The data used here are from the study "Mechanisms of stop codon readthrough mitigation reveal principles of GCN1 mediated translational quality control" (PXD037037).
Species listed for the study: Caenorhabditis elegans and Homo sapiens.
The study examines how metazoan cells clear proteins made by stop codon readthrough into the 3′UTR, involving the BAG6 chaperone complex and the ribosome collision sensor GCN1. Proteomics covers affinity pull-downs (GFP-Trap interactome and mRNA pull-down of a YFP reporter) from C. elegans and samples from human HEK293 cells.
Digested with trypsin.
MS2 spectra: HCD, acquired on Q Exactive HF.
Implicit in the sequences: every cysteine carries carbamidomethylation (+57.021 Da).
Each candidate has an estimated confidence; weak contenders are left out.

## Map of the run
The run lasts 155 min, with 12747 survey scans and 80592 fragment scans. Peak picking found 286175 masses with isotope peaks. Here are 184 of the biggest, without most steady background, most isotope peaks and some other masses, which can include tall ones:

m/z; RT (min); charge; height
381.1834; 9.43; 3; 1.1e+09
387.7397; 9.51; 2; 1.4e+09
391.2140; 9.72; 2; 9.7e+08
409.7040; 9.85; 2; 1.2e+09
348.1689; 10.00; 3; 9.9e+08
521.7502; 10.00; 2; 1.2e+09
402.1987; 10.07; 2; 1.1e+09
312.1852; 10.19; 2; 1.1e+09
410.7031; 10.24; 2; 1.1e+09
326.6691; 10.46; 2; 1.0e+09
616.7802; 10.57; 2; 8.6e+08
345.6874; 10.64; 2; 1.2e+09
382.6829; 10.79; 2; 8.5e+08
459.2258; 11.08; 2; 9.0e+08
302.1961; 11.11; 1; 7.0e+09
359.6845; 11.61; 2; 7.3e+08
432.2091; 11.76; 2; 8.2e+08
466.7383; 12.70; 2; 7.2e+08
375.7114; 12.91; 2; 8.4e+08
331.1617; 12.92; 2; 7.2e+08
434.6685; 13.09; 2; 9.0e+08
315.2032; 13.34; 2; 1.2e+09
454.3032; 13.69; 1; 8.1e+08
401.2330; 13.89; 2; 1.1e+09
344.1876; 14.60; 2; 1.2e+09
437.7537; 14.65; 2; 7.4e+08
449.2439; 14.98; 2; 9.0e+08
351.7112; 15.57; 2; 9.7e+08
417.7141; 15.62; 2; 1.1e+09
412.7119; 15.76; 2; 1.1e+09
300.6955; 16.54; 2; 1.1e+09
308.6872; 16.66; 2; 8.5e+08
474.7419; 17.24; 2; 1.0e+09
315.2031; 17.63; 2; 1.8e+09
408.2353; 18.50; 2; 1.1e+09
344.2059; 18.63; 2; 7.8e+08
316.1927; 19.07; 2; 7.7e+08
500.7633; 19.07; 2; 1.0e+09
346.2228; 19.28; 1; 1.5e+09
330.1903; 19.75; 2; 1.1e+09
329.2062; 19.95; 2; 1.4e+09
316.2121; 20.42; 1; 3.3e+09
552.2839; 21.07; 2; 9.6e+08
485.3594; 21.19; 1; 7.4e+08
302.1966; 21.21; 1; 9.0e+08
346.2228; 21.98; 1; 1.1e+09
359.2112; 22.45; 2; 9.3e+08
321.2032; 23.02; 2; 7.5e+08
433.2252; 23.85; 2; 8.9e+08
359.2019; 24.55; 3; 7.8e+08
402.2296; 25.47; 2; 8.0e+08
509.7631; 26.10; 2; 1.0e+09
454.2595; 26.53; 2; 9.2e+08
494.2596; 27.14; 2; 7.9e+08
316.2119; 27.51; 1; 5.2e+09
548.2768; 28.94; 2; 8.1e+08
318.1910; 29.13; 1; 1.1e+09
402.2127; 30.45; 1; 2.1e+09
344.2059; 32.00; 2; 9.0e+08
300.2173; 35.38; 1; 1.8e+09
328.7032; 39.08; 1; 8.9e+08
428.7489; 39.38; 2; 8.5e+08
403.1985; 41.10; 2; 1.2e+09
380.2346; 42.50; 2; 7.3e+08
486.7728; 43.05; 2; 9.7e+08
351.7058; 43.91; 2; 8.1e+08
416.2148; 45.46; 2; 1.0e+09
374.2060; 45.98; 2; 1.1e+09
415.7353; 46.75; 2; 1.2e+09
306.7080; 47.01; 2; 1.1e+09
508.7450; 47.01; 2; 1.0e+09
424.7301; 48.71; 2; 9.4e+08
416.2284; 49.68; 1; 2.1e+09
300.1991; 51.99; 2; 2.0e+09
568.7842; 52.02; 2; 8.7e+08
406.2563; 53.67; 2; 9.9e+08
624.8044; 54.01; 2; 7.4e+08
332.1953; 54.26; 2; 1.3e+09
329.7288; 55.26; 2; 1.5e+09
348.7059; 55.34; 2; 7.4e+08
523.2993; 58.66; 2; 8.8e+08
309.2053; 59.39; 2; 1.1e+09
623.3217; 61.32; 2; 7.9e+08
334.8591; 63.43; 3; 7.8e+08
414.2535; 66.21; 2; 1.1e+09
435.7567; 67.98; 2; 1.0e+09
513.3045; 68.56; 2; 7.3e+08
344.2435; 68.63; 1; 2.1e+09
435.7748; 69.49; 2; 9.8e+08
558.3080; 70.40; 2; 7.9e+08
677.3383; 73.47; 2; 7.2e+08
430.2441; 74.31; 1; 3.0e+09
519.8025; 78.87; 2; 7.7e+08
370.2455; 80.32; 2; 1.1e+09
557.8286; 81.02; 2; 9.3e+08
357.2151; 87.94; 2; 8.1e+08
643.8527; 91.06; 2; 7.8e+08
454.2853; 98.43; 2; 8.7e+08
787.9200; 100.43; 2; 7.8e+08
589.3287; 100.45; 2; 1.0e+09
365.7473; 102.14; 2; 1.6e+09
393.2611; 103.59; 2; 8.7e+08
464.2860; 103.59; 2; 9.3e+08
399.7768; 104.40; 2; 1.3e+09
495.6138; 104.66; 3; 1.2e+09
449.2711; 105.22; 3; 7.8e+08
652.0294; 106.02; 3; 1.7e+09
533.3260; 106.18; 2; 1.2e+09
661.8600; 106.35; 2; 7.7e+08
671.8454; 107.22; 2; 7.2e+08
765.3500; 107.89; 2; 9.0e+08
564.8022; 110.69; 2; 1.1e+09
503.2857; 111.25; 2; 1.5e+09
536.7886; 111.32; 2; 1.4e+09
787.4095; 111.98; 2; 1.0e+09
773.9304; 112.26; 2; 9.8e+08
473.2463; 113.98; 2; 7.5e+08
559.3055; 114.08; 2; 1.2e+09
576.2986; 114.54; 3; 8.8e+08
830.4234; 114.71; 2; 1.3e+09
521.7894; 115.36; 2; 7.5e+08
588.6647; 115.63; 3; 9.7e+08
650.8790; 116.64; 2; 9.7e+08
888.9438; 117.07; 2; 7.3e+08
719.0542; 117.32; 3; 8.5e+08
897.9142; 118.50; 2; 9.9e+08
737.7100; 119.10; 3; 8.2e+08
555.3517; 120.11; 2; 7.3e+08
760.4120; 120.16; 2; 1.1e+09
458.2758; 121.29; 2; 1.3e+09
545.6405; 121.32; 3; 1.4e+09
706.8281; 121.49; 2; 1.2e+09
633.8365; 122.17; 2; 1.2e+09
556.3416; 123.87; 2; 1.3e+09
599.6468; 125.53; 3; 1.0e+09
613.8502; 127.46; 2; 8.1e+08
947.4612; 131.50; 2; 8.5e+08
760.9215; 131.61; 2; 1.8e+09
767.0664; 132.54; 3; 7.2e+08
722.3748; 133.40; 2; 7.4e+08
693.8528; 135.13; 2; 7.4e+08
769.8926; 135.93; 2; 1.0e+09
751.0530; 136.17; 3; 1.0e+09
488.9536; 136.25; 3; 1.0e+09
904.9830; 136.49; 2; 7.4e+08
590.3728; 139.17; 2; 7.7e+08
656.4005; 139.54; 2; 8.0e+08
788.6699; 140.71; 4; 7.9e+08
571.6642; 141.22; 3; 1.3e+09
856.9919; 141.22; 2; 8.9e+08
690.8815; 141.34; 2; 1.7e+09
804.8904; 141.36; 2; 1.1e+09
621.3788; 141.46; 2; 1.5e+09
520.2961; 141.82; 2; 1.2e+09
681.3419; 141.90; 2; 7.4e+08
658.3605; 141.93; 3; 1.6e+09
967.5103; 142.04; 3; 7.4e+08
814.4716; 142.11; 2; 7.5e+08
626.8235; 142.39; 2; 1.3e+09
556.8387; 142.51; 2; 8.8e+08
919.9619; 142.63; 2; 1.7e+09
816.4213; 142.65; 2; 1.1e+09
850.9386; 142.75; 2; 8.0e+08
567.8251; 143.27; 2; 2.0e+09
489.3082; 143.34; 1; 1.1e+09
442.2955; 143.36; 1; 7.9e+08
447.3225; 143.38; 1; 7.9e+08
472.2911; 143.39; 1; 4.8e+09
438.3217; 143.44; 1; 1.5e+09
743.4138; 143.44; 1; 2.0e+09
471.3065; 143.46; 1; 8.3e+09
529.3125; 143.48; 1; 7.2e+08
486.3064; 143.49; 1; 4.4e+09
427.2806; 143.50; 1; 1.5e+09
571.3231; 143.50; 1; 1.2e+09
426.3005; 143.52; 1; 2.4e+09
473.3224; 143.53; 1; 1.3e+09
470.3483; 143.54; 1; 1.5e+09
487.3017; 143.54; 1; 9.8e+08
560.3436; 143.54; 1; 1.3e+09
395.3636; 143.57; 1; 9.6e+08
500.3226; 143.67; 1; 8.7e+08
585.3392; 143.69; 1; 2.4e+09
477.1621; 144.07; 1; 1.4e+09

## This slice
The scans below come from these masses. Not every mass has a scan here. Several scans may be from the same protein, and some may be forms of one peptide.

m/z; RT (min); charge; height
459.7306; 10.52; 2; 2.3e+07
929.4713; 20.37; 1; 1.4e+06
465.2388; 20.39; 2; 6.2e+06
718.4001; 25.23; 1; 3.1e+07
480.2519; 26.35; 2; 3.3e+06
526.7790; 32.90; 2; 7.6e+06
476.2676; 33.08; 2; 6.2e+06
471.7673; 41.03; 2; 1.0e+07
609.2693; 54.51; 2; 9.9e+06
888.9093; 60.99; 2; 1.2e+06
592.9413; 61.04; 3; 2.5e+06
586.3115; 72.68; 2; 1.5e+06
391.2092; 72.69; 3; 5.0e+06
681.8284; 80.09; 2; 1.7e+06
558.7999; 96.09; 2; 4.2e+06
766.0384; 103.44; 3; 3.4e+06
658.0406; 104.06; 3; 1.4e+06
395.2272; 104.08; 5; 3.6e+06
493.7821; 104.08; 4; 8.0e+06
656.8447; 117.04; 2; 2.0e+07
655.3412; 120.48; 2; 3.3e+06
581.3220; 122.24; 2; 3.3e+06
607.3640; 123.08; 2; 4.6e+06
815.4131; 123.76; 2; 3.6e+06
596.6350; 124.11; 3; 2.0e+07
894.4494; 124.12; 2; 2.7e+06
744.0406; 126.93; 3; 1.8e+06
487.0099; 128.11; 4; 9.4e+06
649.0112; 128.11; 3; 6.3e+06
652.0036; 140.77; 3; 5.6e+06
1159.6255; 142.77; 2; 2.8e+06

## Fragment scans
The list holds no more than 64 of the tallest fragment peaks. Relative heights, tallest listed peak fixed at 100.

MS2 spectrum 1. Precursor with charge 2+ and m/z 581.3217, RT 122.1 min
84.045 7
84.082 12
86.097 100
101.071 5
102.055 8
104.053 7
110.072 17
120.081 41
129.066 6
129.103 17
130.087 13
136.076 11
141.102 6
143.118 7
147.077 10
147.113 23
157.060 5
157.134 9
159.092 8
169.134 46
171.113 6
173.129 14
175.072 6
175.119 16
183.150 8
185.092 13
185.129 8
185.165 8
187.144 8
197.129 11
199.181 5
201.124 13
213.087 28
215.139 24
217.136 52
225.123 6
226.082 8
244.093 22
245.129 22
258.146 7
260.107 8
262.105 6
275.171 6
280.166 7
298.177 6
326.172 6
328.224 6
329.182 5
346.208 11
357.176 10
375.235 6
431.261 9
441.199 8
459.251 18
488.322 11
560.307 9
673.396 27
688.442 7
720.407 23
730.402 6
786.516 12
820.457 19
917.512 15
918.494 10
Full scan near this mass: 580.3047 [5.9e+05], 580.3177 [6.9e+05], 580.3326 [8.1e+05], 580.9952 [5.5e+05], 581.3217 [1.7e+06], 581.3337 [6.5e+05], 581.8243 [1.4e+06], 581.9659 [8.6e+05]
Ion assignments: immonium E-H2O = 84.05 | immonium K-NH3 = 84.08 | immonium L/I = 86.10 | immonium E = 102.06 | immonium M = 104.05 | immonium F = 120.08 | y1-H2O = 129.10 | y1-NH3 = 130.09 | y1 = 147.11 | a2 = 217.14 | b2 = 245.13 | int(IEN) = 357.18 | y4 = 431.26 | y8(2+) = 459.25 | y5 = 560.31 | y6 = 673.40 | y7 = 820.46 | y8 = 917.51
First choice: LMPFIENGIK
Conf.: confident
Source protein: HEAT repeat-containing protein 1 homolog (toe-1, Q23495)

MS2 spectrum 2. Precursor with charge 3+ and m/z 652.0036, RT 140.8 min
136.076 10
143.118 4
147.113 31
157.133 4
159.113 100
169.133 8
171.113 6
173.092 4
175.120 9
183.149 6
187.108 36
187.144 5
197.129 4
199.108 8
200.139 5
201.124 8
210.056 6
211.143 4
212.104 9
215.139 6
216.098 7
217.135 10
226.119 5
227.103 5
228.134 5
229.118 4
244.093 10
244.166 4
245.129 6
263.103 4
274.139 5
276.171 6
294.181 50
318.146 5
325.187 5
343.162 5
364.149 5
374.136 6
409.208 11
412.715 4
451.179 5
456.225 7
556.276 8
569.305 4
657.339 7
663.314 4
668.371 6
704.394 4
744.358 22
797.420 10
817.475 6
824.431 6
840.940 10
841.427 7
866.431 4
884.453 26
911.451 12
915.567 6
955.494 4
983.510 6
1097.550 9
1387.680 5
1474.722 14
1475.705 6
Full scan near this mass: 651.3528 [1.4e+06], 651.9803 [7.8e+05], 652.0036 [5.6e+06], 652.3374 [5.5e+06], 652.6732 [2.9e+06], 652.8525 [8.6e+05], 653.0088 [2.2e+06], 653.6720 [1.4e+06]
Ion assignments: y1 = 147.11 | a2 = 159.11 | b2 = 187.11 | int(NI-CO) = 200.14 | int(IS) = 201.12 | int(EN-CO) = 216.10 | int(NI) = 228.13 | int(VE) = 229.12 | int(EN) = 244.09 | int(FD) = 263.10 | b3 = 274.14 | y2-H2O = 276.17 | y2 = 294.18 | int(VEN) = 343.16 | int(TFD) = 364.15 | y3 = 409.21 | int(STFD) = 451.18 | y4 = 556.28 | y6 = 744.36 | y14(2+) = 840.94 | y15(2+) = 884.45 | b9 = 983.51 | b10 = 1097.55
First choice: SVSPDRIVENISTFDFK
Conf.: confident
Source protein: NADP-dependent oxidoreductase domain-containing protein (exc-15, Q22352)

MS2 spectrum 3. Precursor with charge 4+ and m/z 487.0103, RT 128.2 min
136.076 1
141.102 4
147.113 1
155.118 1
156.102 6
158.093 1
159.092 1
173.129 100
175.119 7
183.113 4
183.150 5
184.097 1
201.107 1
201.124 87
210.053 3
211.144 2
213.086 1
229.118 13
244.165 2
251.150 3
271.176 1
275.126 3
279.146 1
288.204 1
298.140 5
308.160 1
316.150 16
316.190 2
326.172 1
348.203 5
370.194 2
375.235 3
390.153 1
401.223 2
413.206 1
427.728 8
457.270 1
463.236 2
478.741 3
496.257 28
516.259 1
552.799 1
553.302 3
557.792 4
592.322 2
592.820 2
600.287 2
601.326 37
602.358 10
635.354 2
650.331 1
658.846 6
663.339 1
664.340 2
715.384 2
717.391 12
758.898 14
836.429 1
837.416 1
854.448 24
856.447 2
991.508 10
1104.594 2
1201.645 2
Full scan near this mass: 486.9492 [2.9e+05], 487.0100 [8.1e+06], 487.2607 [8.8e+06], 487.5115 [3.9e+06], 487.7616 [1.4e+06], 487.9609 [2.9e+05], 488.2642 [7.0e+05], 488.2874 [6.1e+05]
Ion assignments: y1-NH3 = 158.09 | a2 = 173.13 | y1 = 175.12 | b2-H2O = 183.11 | int(PL-CO) = 183.15 | b2 = 201.12 | int(PL) = 211.14 | int(DP) = 213.09 | int(ID) = 229.12 | int(LH) = 251.15 | y2-NH3 = 271.18 | int(HH) = 275.13 | y2 = 288.20 | b3-H2O = 298.14 | b3 = 316.15 | int(LDP) = 326.17 | int(PLH) = 348.20 | y3 = 375.24 | int(HHD) = 390.15 | y10(3+) = 401.22 | int(SLDP) = 413.21 | y7(2+) = 427.73 | y8(2+) = 496.26 | y9(2+) = 552.80 | y10-H2O(2+) = 592.32 | int(PLHHD) = 600.29 | y10(2+) = 601.33 | y5 = 602.36 | y11-NH3(2+) = 650.33 | y11(2+) = 658.85 | y12(2+) = 715.38 | y6 = 717.39 | y13(2+) = 758.90 | y7-NH3 = 837.42 | y7 = 854.45 | y8 = 991.51 | y9 = 1104.59 | y10 = 1201.65
First choice: SIDISLDPLHHDNLSIR
Conf.: confident
Source protein: Mitochondrial Ribosomal Protein, Large (mrpl-53, Q7YX52)

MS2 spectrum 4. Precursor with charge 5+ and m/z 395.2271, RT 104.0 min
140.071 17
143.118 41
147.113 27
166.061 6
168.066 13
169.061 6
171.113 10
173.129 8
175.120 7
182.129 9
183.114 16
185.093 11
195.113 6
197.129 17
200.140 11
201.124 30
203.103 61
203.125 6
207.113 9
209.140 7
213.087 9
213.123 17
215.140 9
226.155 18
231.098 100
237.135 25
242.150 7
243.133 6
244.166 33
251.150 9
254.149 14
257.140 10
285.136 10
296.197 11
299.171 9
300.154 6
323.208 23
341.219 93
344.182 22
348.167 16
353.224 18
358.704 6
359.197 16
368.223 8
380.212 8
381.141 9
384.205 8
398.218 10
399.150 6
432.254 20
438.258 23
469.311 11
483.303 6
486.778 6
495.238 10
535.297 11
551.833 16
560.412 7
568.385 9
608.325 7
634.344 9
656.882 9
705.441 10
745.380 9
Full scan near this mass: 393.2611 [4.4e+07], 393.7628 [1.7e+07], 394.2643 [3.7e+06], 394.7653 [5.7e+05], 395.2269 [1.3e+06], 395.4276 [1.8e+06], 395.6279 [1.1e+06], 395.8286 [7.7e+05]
Ion assignments: y1 = 147.11 | y3(2+) = 171.11 | int(PP) = 195.11 | a2 = 203.10 | int(VH-CO) = 209.14 | b2-H2O = 213.09 | int(EI-CO) = 215.14 | y2-H2O = 226.16 | b2 = 231.10 | int(VH) = 237.14 | int(LQ) = 242.15 | int(EI) = 243.13 | y2 = 244.17 | int(LH) = 251.15 | int(HF-CO) = 257.14 | int(HF) = 285.14 | int(GLQ) = 299.17 | int(IEG) = 300.15 | y3-H2O = 323.21 | y3 = 341.22 | b3 = 344.18 | y6(2+) = 353.22 | y9(3+) = 368.22 | int(VHF) = 384.21 | int(HFL) = 398.22 | y4 = 469.31 | y8(2+) = 483.30 | y9(2+) = 551.83 | y5 = 568.39 | b11(2+) = 634.34 | y11-NH3(2+) = 656.88 | y6 = 705.44
First choice: TEIEGLQVHFLHVKPPK
Conf.: confident
Source protein: Epoxide hydrolase (CELE_W01A11.1, Q23068)

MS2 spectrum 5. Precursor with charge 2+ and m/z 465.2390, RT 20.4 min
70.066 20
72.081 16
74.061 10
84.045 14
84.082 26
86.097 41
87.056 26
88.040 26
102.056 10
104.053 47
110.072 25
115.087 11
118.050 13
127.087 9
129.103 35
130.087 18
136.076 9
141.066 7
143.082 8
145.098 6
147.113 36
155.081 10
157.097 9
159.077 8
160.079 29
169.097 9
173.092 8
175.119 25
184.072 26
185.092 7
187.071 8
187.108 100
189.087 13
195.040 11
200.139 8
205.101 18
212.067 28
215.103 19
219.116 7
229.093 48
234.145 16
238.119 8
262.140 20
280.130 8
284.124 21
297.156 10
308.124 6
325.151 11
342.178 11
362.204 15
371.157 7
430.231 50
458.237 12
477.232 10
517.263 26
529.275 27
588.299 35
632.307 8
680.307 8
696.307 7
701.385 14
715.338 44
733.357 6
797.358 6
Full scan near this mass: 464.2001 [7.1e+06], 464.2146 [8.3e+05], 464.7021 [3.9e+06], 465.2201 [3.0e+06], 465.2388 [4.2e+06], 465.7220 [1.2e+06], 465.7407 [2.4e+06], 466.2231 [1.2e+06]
Ion assignments: immonium P = 70.07 | immonium K-NH3 = 84.08 | immonium L/I = 86.10 | a1 = 87.06 | immonium D = 88.04 | y1-H2O = 129.10 | y1-NH3 = 130.09 | y1 = 147.11 | b2-NH3 = 212.07 | b2 = 229.09 | y2 = 262.14 | int(PAD) = 284.12 | b3-NH3 = 325.15 | b3 = 342.18 | int(SPAD) = 371.16 | y4 = 430.23 | y5 = 517.26 | y6 = 588.30 | y7 = 701.39
First choice: NNLASPADK
Conf.: confident
Source protein: Neprilysin (nep-22, Q22763)

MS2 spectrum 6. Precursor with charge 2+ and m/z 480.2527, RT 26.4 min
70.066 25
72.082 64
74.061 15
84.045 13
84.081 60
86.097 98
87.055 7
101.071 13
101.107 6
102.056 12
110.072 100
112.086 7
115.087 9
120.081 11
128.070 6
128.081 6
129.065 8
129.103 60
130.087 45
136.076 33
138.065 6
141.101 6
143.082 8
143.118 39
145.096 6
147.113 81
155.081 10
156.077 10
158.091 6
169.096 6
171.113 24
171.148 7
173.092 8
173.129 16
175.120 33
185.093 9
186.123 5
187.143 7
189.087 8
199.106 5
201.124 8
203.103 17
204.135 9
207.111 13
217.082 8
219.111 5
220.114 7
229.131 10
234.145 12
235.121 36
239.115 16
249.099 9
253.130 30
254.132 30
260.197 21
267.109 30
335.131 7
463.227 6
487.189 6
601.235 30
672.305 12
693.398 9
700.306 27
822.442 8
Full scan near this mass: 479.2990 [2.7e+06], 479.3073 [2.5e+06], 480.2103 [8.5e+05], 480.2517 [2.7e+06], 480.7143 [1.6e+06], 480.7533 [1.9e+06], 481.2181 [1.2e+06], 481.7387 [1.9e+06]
Ion assignments: immonium V = 72.08 | immonium E-H2O = 84.05 | immonium K-NH3 = 84.08 | immonium L/I = 86.10 | immonium N = 87.06 | immonium K = 101.11 | immonium E = 102.06 | immonium H = 110.07 | y1-H2O = 129.10 | y1-NH3 = 130.09 | immonium Y = 136.08 | y1 = 147.11 | a2 = 239.12 | b2-H2O = 249.10 | y2 = 260.20 | b2 = 267.11 | b4 = 487.19 | b5 = 601.24 | y6 = 693.40 | b6 = 700.31 | y7 = 822.44
First choice: HEYGNVIK
Conf.: confident
Source protein: Pleiotropic regulator 1 (plrg-1, G5EEL2)

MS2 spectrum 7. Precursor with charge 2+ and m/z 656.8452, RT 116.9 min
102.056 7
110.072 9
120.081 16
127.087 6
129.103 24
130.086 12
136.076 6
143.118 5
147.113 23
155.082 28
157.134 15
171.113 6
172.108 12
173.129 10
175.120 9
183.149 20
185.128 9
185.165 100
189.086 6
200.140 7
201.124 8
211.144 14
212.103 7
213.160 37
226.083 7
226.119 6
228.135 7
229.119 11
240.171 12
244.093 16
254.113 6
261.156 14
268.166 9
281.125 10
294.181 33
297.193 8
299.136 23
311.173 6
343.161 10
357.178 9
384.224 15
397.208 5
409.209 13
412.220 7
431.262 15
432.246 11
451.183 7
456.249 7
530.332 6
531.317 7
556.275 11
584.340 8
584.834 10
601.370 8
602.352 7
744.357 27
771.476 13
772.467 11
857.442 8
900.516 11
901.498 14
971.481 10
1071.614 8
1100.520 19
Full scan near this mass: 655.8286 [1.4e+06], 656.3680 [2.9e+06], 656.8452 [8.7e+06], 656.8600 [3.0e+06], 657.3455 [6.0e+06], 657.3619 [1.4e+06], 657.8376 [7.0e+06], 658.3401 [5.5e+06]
Compared with scan 2, this peptide measures about 641.31 Da lighter. Recurring here: that scan's y1, y2, y3, y4 and y6.
Ion assignments: immonium E = 102.06 | immonium F = 120.08 | y1-H2O = 129.10 | y1-NH3 = 130.09 | y1 = 147.11 | a2 = 185.17 | b2 = 213.16 | y2 = 294.18 | int(VEN) = 343.16 | int(ENI) = 357.18 | y3 = 409.21 | int(STFD) = 451.18 | b4 = 456.25 | y4 = 556.28 | y6 = 744.36 | y7 = 857.44 | y8 = 971.48 | y9 = 1100.52
First choice: IVENISTFDFK
Conf.: confident
Source protein: NADP-dependent oxidoreductase domain-containing protein (exc-15, Q22352)

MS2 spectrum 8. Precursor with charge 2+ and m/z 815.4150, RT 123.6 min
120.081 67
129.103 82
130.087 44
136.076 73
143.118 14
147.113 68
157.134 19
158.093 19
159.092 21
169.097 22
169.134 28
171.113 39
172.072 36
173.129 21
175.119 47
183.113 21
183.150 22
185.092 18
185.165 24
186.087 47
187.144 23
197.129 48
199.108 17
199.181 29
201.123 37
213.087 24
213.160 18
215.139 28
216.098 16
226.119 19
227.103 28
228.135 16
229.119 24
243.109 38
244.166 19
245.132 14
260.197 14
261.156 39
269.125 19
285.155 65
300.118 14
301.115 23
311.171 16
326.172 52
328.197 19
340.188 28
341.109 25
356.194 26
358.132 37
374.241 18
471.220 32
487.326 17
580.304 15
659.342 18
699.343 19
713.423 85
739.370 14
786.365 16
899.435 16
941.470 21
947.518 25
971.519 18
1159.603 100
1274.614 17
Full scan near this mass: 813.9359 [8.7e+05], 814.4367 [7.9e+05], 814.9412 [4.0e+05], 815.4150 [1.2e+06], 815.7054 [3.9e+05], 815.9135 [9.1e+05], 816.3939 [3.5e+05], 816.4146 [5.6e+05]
Ion assignments: immonium F = 120.08 | y1-H2O = 129.10 | y1-NH3 = 130.09 | a2 = 143.12 | y1 = 147.11 | b2 = 171.11 | int(GNA) = 243.11 | y2 = 261.16 | b3 = 285.16 | int(PDS) = 300.12 | int(NAD) = 301.12 | a4 = 328.20 | int(PEL) = 340.19 | b4 = 356.19 | y3 = 374.24 | b5 = 471.22 | y4 = 487.33 | y10(2+) = 580.30 | y6 = 713.42 | y8 = 947.52 | y10 = 1159.60
First choice: IGNADPDSFPELLNK
Conf.: confident
Source protein: HEAT repeat-containing protein 1 homolog (toe-1, Q23495)

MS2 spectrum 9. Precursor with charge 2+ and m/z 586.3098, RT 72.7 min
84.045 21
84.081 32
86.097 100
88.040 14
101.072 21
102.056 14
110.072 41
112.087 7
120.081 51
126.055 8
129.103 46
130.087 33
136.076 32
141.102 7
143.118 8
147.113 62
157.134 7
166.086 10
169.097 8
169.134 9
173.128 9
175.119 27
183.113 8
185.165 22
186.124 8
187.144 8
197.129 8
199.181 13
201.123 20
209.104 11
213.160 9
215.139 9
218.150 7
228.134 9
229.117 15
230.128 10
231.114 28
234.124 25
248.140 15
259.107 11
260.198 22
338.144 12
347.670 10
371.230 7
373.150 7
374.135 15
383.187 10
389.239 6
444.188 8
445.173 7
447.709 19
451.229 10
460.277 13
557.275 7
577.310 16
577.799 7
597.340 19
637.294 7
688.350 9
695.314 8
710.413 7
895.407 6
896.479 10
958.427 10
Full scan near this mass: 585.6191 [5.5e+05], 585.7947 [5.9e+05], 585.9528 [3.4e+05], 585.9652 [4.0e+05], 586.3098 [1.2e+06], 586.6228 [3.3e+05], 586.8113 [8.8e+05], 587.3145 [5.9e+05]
Ion assignments: immonium E-H2O = 84.05 | immonium K-NH3 = 84.08 | immonium L/I = 86.10 | immonium D = 88.04 | a1 = 101.07 | immonium E = 102.06 | immonium H = 110.07 | immonium F = 120.08 | y1-H2O = 129.10 | y1-NH3 = 130.09 | y1 = 147.11 | int(HA) = 209.10 | a2 = 248.14 | b2-NH3 = 259.11 | y2 = 260.20 | int(HAE) = 338.14 | b6-H2O(2+) = 347.67 | y3-H2O = 371.23 | b3-H2O = 373.15 | b3-NH3 = 374.14 | b7-H2O(2+) = 383.19 | y3 = 389.24 | b4-H2O = 444.19 | b4-NH3 = 445.17 | b8-H2O(2+) = 447.71 | int(IHAE) = 451.23 | y4 = 460.28 | b5-H2O = 557.28 | precursor-H2O(2+) = 577.31 | precursor-NH3(2+) = 577.80 | y5 = 597.34 | b6-NH3 = 695.31 | y6 = 710.41 | b8-NH3 = 895.41 | y8 = 896.48
First choice: QFDAIHAELK
Conf.: confident
Source protein: HEAT repeat-containing protein 1 homolog (toe-1, Q23495)

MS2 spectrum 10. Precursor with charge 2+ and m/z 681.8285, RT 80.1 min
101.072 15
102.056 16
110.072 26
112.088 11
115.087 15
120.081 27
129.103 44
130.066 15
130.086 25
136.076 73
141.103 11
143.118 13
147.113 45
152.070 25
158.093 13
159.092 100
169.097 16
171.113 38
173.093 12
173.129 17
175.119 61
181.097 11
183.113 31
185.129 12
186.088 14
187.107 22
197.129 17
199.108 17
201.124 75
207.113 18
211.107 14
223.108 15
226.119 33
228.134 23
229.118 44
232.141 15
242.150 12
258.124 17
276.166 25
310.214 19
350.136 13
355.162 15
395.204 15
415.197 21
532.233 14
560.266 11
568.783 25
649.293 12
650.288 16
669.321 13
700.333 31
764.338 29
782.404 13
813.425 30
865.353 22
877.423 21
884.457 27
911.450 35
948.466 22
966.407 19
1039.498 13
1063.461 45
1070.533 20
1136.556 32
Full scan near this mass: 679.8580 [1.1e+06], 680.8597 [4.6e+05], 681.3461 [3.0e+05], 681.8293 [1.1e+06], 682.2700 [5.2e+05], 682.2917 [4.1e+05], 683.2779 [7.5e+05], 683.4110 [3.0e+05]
Ion assignments: immonium Q = 101.07 | immonium E = 102.06 | immonium R-NH3 = 112.09 | y1-NH3 = 158.09 | immonium W = 159.09 | y1 = 175.12 | a2 = 201.12 | b2-H2O = 211.11 | b2 = 229.12 | b3 = 415.20 | y5 = 650.29 | y6-CH4SO = 700.33 | y6 = 764.34 | y7-CH4SO = 813.43 | y7 = 877.42 | y8-CH4SO = 884.46 | y8 = 948.47 | y9-CH4SO = 1070.53
First choice: VEWALNEM(+15.99)AQR
Conf.: confident
Source protein: HEAT repeat-containing protein 1 homolog (toe-1, Q23495)

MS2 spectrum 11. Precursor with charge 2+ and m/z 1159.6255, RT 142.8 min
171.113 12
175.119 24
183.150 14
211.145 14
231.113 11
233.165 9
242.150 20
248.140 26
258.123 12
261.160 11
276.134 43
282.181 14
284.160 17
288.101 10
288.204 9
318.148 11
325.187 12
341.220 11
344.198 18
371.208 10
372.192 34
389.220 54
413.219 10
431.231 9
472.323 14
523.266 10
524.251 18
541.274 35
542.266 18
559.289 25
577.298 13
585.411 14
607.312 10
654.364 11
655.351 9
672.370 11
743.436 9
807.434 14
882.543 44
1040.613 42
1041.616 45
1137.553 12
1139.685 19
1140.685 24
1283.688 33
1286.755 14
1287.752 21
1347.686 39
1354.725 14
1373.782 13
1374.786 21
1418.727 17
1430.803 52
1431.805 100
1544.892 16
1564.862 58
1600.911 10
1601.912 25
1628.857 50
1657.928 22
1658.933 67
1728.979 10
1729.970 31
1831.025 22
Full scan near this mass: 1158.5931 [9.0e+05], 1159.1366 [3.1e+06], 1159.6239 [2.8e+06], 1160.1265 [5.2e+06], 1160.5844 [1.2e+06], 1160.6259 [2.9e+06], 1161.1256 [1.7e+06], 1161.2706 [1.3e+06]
Ion assignments: a2 = 248.14 | b2-H2O = 258.12 | b2 = 276.13 | int(PIA) = 282.18 | b3-H2O = 371.21 | b3-NH3 = 372.19 | b3 = 389.22 | b5-H2O = 559.29 | b5 = 577.30 | y5 = 607.31 | b6-H2O = 672.37 | y7-CH4SO = 743.44 | y7 = 807.43 | y10 = 1137.55 | y12-CH4SO = 1283.69 | y12 = 1347.69 | y13-CH4SO = 1354.73 | y13 = 1418.73 | y15-CH4SO = 1564.86 | y15 = 1628.86
First choice: QFISTLPIAPLSQDSIM(+15.99)ELAK
Conf.: probable
Source protein: Sphingosine-1-phosphate lyase (spl-1, Q9Y194)

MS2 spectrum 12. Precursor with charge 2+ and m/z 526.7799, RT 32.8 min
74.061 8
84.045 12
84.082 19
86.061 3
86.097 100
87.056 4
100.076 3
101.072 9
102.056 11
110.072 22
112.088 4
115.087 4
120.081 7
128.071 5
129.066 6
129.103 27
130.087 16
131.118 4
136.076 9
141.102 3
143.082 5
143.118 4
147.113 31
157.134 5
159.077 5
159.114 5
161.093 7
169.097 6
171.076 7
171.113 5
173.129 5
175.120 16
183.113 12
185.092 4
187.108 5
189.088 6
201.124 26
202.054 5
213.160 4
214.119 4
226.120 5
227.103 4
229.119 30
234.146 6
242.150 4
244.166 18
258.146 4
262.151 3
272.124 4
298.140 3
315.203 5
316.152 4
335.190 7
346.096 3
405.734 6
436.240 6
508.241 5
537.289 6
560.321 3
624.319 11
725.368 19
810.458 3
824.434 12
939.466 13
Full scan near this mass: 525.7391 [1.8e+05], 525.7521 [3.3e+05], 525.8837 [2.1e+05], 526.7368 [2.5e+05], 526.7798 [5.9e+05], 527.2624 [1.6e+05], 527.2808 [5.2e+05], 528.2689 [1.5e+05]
Ion assignments: immonium T = 74.06 | immonium K-NH3 = 84.08 | immonium L/I = 86.10 | y1-H2O = 129.10 | y1-NH3 = 130.09 | y1 = 147.11 | int(TS-CO) = 161.09 | int(TS-H2O) = 171.08 | int(TS) = 189.09 | a2 = 201.12 | b2 = 229.12 | y2 = 234.15 | int(DVT-H2O) = 298.14 | int(DVT) = 316.15 | y3 = 335.19 | y4 = 436.24 | y5 = 537.29 | y6 = 624.32 | y7 = 725.37 | y8 = 824.43 | y9 = 939.47
First choice: IDVTSTTTSK
Conf.: confident
Source protein: Neprilysin (nep-22, Q22763)

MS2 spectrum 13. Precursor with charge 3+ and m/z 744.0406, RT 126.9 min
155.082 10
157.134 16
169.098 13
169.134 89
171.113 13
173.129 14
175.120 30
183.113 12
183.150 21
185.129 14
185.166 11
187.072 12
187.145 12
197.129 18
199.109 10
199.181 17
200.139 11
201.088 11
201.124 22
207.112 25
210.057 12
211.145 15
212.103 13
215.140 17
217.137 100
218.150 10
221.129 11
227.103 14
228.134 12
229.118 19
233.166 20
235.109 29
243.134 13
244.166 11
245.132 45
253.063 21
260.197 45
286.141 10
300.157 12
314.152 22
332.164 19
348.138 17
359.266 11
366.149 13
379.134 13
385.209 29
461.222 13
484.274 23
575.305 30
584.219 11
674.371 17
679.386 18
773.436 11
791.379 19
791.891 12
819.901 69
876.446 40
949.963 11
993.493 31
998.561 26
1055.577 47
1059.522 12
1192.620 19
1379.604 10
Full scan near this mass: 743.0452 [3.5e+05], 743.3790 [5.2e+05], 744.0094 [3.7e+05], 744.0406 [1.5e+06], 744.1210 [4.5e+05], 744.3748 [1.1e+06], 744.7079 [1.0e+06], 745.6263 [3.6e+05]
Ion assignments: int(GP) = 155.08 | int(IG) = 171.11 | int(GE) = 187.07 | int(SF-CO) = 207.11 | int(GPG) = 212.10 | int(EL-CO) = 215.14 | a2 = 217.14 | int(IGG) = 228.13 | int(SF) = 235.11 | int(EL) = 243.13 | b2 = 245.13 | y2 = 260.20 | int(VGE) = 286.14 | b3-H2O = 314.15 | b3 = 332.16 | int(MSF-H2O) = 348.14 | int(MSF) = 366.15 | int(VVGE) = 385.21 | b4-H2O = 461.22 | y5 = 575.31 | y6 = 674.37 | y7 = 773.44 | y16(2+) = 791.38 | y17(2+) = 819.90 | y18(2+) = 876.45 | y19(2+) = 949.96 | y20(2+) = 993.49 | y10 = 998.56 | y11 = 1055.58 | y12 = 1192.62
First choice: IMSFIGGACTHGPGAVVGEELK
Conf.: confident
Source protein: Protein transport protein SEC23 (sec-23, Q9U2Z1)

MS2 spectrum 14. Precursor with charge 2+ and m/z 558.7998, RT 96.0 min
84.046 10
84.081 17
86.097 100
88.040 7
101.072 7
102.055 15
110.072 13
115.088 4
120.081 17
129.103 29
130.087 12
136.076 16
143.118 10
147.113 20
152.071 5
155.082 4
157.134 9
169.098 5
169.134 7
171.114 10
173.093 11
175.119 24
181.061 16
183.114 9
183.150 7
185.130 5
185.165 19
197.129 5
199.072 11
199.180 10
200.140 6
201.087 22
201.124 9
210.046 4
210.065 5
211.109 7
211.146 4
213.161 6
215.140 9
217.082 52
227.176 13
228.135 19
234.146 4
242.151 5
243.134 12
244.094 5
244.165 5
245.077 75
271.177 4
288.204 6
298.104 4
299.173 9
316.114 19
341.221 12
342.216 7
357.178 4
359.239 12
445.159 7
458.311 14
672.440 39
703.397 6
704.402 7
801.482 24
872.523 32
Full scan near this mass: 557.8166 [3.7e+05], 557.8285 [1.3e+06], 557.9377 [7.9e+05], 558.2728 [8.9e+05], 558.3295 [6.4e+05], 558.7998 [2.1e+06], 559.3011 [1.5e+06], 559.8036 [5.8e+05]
Ion assignments: immonium E-H2O = 84.05 | immonium L/I = 86.10 | a1 = 88.04 | immonium E = 102.06 | int(VA-CO) = 143.12 | int(AL-CO) = 157.13 | int(VA) = 171.11 | int(EA-CO) = 173.09 | y1 = 175.12 | int(TV-H2O) = 183.11 | int(AL) = 185.13 | int(LT-H2O) = 197.13 | int(EA) = 201.09 | int(TV) = 201.12 | int(LT) = 215.14 | a2 = 217.08 | int(EL) = 243.13 | b2 = 245.08 | y2-NH3 = 271.18 | y2 = 288.20 | b3-H2O = 298.10 | b3 = 316.11 | y3-NH3 = 342.22 | y3 = 359.24 | b4 = 445.16 | y4 = 458.31 | y6 = 672.44 | y7 = 801.48 | y8 = 872.52
First choice: DEAELTVALR
Conf.: confident
Source protein: NADP-dependent oxidoreductase domain-containing protein (exc-15, Q22352)

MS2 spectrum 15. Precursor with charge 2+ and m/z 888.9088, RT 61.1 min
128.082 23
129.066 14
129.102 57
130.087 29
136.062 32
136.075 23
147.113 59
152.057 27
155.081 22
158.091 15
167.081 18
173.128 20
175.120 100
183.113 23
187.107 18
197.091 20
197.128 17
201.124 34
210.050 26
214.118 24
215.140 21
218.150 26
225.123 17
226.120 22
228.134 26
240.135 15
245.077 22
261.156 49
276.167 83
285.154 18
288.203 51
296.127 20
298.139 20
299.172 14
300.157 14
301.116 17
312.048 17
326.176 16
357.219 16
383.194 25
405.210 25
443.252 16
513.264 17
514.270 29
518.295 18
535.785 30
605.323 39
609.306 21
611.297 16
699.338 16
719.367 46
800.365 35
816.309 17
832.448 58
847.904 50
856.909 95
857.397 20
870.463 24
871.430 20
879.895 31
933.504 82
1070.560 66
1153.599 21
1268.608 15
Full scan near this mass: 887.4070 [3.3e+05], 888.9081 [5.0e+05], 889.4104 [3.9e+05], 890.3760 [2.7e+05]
Ion assignments: y1-NH3 = 158.09 | a2 = 173.13 | y1 = 175.12 | b2-H2O = 183.11 | b2 = 201.12 | y2 = 276.17 | b3-H2O = 298.14 | y3 = 405.21 | y4 = 518.30 | y9(2+) = 535.79 | y5 = 605.32 | y10(2+) = 609.31 | y6 = 719.37 | y7 = 832.45 | precursor-CH4SO(2+) = 856.91 | precursor-H2O(2+) = 879.90 | y8 = 933.50 | y9 = 1070.56 | y10-CH4SO = 1153.60
First choice: LSDEDM(+15.99)HTLNSIETR
Conf.: confident
Source protein: NADP-dependent oxidoreductase domain-containing protein (exc-15, Q22352)

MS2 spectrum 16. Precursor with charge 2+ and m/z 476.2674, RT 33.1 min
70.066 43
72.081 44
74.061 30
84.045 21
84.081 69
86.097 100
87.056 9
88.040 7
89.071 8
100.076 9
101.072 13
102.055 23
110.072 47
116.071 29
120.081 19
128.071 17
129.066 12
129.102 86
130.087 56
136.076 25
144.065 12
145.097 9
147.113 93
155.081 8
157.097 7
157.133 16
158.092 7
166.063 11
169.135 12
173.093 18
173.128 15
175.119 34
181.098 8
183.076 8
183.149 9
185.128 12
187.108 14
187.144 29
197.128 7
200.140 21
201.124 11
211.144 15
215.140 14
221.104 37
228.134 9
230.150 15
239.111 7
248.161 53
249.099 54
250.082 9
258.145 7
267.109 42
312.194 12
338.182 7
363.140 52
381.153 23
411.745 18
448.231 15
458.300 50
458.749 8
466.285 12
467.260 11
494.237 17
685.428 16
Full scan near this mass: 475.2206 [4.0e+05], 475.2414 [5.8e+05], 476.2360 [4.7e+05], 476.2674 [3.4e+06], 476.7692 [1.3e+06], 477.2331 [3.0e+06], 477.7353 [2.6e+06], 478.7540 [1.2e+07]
Ion assignments: immonium P = 70.07 | immonium T = 74.06 | immonium E-H2O = 84.05 | immonium K-NH3 = 84.08 | immonium L/I = 86.10 | immonium N = 87.06 | a1 = 102.06 | immonium H = 110.07 | y1-H2O = 129.10 | y1-NH3 = 130.09 | y1 = 147.11 | int(LP-CO) = 183.15 | int(LT-CO) = 187.14 | int(LT-H2O) = 197.13 | int(NL-CO) = 200.14 | int(LP) = 211.14 | int(LT) = 215.14 | int(NL) = 228.13 | y2-H2O = 230.15 | a2 = 239.11 | y2 = 248.16 | b2-H2O = 249.10 | b2 = 267.11 | int(PLT) = 312.19 | b3-H2O = 363.14 | b3 = 381.15 | y7(2+) = 411.75 | y4 = 458.30 | precursor-H2O(2+) = 467.26 | b4 = 494.24 | y6 = 685.43
First choice: EHNLPLTK
Conf.: confident
Source protein: Sec1 family domain-containing protein 1 (sly-1, Q20364)

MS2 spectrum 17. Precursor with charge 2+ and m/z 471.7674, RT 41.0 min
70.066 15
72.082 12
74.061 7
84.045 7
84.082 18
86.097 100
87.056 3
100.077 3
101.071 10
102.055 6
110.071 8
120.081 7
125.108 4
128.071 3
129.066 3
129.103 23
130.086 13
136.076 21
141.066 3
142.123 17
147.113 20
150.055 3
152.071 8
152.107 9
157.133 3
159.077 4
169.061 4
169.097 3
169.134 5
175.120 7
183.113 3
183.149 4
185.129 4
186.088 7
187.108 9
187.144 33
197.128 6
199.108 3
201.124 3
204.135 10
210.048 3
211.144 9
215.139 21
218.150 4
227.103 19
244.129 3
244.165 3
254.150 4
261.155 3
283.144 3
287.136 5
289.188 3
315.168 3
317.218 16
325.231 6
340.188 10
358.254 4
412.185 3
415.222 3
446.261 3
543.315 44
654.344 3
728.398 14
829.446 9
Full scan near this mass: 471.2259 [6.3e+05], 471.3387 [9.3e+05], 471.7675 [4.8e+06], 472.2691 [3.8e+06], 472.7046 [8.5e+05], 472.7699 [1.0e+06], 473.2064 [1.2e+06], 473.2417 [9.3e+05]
Ion assignments: immonium P = 70.07 | immonium T = 74.06 | immonium E-H2O = 84.05 | immonium K-NH3 = 84.08 | immonium L/I = 86.10 | immonium Q = 101.07 | immonium E = 102.06 | y1-H2O = 129.10 | y1-NH3 = 130.09 | int(TG-H2O) = 141.07 | y1 = 147.11 | int(TG) = 159.08 | int(GQ) = 186.09 | y2-NH3 = 187.11 | a2 = 187.14 | b2-H2O = 197.13 | int(PE-CO) = 199.11 | y2 = 204.14 | b2 = 215.14 | int(PE) = 227.10 | a3 = 244.17 | b3-H2O = 254.15 | int(TGQ) = 287.14 | y3 = 317.22 | int(PEL) = 340.19 | int(GQPE) = 412.19 | y8(2+) = 415.22 | y4 = 446.26 | y5 = 543.32 | y6-NH3 = 654.34 | y7 = 728.40 | y8 = 829.45
First choice: LTGQPELGK
Conf.: confident
Source protein: Mitochondrial Ribosomal Protein, Large (mrpl-53, Q7YX52)

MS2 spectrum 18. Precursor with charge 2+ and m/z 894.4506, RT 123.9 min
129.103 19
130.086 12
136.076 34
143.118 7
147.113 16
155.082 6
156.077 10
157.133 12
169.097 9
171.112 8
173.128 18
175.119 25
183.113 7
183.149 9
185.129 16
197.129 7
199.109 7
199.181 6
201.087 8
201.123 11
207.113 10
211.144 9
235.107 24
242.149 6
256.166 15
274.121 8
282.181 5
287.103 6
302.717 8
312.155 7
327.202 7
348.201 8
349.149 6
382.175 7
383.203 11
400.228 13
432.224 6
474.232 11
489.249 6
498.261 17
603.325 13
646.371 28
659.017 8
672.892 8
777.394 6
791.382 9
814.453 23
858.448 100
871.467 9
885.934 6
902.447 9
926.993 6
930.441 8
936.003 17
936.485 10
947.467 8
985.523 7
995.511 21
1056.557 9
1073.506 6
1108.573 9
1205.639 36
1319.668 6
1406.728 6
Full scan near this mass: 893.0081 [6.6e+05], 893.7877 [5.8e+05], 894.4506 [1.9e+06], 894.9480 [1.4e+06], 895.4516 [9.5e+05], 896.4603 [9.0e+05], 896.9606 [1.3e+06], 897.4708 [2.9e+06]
Ion assignments: immonium Y = 136.08 | int(PG) = 155.08 | y1 = 175.12 | int(PL-CO) = 183.15 | a2 = 207.11 | int(PL) = 211.14 | b2 = 235.11 | int(PDV) = 312.16 | int(PLH) = 348.20 | int(FSN) = 349.15 | b3 = 382.18 | y4-NH3 = 383.20 | y4 = 400.23 | y9-H2O(2+) = 489.25 | y9(2+) = 498.26 | y11(2+) = 603.33 | y6 = 646.37 | y14(2+) = 777.39 | y8 = 858.45 | precursor-NH3(2+) = 885.93 | a8 = 902.45 | b8 = 930.44 | y9 = 995.51 | y10 = 1108.57 | y11 = 1205.64 | y12 = 1319.67 | y13 = 1406.73
First choice: YAFSNPLHPDVFPGAR
Conf.: confident
Source protein: Sphingosine-1-phosphate lyase (spl-1, Q9Y194)

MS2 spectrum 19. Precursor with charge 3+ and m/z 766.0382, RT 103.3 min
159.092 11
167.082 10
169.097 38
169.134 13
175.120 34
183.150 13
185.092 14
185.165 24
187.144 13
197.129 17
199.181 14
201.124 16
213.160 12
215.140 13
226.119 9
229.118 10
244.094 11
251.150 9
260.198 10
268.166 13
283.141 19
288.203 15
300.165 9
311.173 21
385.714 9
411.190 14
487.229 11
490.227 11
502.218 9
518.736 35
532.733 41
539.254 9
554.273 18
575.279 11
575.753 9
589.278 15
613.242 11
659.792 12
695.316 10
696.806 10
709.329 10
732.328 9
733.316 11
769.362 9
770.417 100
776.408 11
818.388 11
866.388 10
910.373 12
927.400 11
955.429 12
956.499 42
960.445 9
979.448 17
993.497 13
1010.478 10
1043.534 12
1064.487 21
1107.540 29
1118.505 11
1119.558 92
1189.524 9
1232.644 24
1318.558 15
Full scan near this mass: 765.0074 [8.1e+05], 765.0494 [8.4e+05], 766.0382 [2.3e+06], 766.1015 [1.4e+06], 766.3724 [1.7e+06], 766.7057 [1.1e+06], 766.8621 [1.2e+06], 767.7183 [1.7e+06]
Ion assignments: immonium W = 159.09 | b2 = 169.10 | y1 = 175.12 | int(VE-CO) = 201.12 | int(PQ) = 226.12 | int(VE) = 229.12 | int(HI) = 251.15 | b3 = 283.14 | y2 = 288.20 | y6(2+) = 385.71 | b9(2+) = 532.73 | b5 = 539.25 | b10(2+) = 589.28 | y6 = 770.42 | b8-NH3 = 910.37 | b8 = 927.40 | y7 = 956.50 | y8 = 1119.56 | y9 = 1232.64
First choice: PANQQVECHIYWPQQELR
Conf.: confident
Source protein: NADP-dependent oxidoreductase domain-containing protein (exc-15, Q22352)

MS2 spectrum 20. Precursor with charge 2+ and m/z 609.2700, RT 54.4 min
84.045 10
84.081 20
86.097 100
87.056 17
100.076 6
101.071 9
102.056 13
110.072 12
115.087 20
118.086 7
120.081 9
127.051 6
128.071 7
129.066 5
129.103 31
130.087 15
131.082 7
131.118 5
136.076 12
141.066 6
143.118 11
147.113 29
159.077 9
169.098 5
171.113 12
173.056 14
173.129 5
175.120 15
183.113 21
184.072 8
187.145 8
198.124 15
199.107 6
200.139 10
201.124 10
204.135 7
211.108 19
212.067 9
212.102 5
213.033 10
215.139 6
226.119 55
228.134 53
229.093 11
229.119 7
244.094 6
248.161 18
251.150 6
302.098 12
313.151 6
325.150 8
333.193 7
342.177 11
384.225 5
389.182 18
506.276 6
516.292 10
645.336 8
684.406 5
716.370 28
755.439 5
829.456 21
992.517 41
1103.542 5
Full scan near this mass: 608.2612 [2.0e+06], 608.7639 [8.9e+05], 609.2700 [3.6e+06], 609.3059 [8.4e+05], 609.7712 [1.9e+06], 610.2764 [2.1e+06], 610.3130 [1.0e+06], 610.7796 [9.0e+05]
Ion assignments: none
First choice: no peptide assigned

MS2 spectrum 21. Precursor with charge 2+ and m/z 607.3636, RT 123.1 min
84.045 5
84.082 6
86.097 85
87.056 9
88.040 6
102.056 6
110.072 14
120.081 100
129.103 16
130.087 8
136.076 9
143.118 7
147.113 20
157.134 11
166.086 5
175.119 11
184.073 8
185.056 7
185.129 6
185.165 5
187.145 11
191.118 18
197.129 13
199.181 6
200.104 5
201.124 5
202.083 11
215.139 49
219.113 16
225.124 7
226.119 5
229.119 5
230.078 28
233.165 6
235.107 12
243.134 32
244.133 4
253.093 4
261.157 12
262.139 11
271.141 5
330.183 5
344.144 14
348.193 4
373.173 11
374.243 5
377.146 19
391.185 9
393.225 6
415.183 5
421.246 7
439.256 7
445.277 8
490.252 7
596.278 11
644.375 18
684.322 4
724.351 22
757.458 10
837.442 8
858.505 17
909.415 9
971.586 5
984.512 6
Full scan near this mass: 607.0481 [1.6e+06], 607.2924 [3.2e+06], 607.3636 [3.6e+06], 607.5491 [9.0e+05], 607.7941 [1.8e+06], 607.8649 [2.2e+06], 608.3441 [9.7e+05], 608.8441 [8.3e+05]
Ion assignments: immonium E-H2O = 84.05 | immonium K-NH3 = 84.08 | immonium L/I = 86.10 | immonium N = 87.06 | a1 = 102.06 | y1-H2O = 129.10 | y1-NH3 = 130.09 | y1 = 147.11 | a2 = 215.14 | b2-H2O = 225.12 | b2 = 243.13 | y2-NH3 = 244.13 | y2 = 261.16 | int(AQA) = 271.14 | y3 = 374.24 | y8-NH3(2+) = 421.25 | b4-H2O = 439.26 | y4 = 445.28 | y6 = 644.38 | y7 = 757.46 | y8 = 858.51 | y9 = 971.59
First choice: ELITLAQALNK
Conf.: confident
Source protein: HEAT repeat-containing protein 1 homolog (toe-1, Q23495)
Likely also present: NDFISFVEDK (2+), giving b2 = 230.08 | y2 = 262.14 | b3 = 377.15 | y3 = 391.19 | y4 = 490.25 | y6 = 724.35 | y7 = 837.44

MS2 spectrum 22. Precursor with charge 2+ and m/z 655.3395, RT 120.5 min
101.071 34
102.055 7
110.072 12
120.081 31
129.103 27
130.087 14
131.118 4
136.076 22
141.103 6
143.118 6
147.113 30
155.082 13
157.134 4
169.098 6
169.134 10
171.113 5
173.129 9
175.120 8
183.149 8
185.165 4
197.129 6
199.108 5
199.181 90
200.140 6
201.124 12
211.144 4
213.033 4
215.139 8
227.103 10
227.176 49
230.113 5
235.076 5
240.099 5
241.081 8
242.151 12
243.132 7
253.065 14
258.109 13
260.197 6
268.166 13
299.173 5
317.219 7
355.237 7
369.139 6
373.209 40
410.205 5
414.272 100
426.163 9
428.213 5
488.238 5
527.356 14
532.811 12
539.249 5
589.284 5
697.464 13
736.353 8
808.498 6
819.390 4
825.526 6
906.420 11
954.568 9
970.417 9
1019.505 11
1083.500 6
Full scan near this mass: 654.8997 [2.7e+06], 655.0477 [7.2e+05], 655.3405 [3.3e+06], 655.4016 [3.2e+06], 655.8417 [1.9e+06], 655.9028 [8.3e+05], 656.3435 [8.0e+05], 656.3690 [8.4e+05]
Ion assignments: immonium E = 102.06 | immonium F = 120.08 | y1-H2O = 129.10 | y1-NH3 = 130.09 | y1 = 147.11 | a2 = 199.18 | b2 = 227.18 | y3 = 373.21 | y4 = 488.24 | y5 = 589.28 | y6 = 736.35 | y7-CH4SO = 819.39 | y8-CH4SO = 906.42 | y8 = 970.42 | y9-CH4SO = 1019.51 | y9 = 1083.50
First choice: LLLSM(+15.99)FTDPEK
Conf.: confident
Source protein: HEAT repeat-containing protein 1 homolog (toe-1, Q23495)

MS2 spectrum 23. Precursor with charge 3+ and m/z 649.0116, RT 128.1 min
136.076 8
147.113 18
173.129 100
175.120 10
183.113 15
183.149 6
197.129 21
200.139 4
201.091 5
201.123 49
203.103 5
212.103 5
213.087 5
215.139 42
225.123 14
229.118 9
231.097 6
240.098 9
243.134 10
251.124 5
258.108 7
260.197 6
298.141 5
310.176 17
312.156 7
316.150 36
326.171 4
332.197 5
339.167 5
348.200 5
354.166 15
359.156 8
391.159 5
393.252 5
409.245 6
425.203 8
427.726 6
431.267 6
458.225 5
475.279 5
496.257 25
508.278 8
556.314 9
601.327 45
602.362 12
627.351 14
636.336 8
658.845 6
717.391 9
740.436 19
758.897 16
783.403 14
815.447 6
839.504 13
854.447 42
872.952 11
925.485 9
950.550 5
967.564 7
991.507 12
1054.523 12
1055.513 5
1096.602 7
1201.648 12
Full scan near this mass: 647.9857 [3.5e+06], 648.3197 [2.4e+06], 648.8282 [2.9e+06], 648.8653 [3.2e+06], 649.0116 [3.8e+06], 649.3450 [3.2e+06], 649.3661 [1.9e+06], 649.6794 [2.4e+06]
The same neutral mass as scan 3, at another charge and at about the same time. The peaks in common include scan 3's y7, y7(2+), y8, y8(2+), y10, y10(2+), y11(2+) and y13(2+).
Ion assignments: a2 = 173.13 | y1 = 175.12 | b2-H2O = 183.11 | b2 = 201.12 | int(DP) = 213.09 | int(ID) = 229.12 | b3-H2O = 298.14 | b3 = 316.15 | int(LDP) = 326.17 | y7(2+) = 427.73 | y8(2+) = 496.26 | y10(2+) = 601.33 | y5 = 602.36 | y11(2+) = 658.85 | y6 = 717.39 | y13(2+) = 758.90 | y14(2+) = 815.45 | y7 = 854.45 | y15(2+) = 872.95 | y8 = 991.51 | y10 = 1201.65
First choice: SIDISLDPLHHDNLSIR
Conf.: confident
Source protein: Mitochondrial Ribosomal Protein, Large (mrpl-53, Q7YX52)
Likely also present: VTEQVLAFVYK (2+), giving y1 = 147.11 | y2 = 310.18 | y3 = 409.25 | b4 = 458.23 | y4 = 556.31 | y5 = 627.35 | y6 = 740.44 | y7 = 839.50 | y8 = 967.56 | y9 = 1096.60

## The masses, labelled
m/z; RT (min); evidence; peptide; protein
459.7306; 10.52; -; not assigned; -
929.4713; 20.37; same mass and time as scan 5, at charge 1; NNLASPADK; nep-22
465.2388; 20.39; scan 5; NNLASPADK; nep-22
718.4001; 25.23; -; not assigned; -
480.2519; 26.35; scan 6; HEYGNVIK; plrg-1
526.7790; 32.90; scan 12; IDVTSTTTSK; nep-22
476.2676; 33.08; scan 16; EHNLPLTK; sly-1
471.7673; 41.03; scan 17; LTGQPELGK; mrpl-53
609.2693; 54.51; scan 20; not assigned; -
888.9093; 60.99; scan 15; LSDEDM(+15.99)HTLNSIETR; exc-15
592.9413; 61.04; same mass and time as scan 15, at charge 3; LSDEDM(+15.99)HTLNSIETR; exc-15
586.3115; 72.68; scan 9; QFDAIHAELK; toe-1
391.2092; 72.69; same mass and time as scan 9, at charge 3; QFDAIHAELK; toe-1
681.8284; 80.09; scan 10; VEWALNEM(+15.99)AQR; toe-1
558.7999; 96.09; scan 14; DEAELTVALR; exc-15
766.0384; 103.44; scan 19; PANQQVECHIYWPQQELR; exc-15
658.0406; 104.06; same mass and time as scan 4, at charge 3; TEIEGLQVHFLHVKPPK; Epoxide hydrolase (Q23068)
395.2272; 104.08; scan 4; TEIEGLQVHFLHVKPPK; Epoxide hydrolase (Q23068)
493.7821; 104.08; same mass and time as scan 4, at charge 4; TEIEGLQVHFLHVKPPK; Epoxide hydrolase (Q23068)
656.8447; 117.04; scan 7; IVENISTFDFK; exc-15
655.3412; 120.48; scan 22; LLLSM(+15.99)FTDPEK; toe-1
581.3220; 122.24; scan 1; LMPFIENGIK; toe-1
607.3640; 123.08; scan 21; ELITLAQALNK; toe-1
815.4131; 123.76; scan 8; IGNADPDSFPELLNK; toe-1
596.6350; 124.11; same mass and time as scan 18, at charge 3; YAFSNPLHPDVFPGAR; spl-1
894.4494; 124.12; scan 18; YAFSNPLHPDVFPGAR; spl-1
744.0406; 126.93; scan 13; IMSFIGGACTHGPGAVVGEELK; sec-23
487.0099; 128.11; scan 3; SIDISLDPLHHDNLSIR; mrpl-53
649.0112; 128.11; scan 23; SIDISLDPLHHDNLSIR; mrpl-53
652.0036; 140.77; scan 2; SVSPDRIVENISTFDFK; exc-15
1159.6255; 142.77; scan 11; QFISTLPIAPLSQDSIM(+15.99)ELAK; spl-1

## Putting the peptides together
- Scans 1, 8, 9, 10, 21 and 22: 6 peptides of HEAT repeat-containing protein 1 homolog (toe-1, Q23495). These scans cover residues 225-235, 244-253, 428-437, 529-539, 1068-1078 and 1557-1571 of its 1650 residues.
- Scans 2, 7, 14, 15 and 19: 5 peptides of NADP-dependent oxidoreductase domain-containing protein (exc-15, Q22352). These scans cover residues 26-35, 181-198 and 269-300 of its 333 residues.
- Scans 3, 17 and 23: 2 peptides of Mitochondrial Ribosomal Protein, Large (mrpl-53, Q7YX52). These scans cover residues 34-50 and 112-120 of its 129 residues.
- Scans 5 and 12: 2 peptides of Neprilysin (nep-22, Q22763). These scans cover residues 132-141 and 155-163 of its 798 residues.
- Scans 11 and 18: 2 peptides of Sphingosine-1-phosphate lyase (spl-1, Q9Y194). These scans cover residues 104-124 and 162-177 of its 552 residues.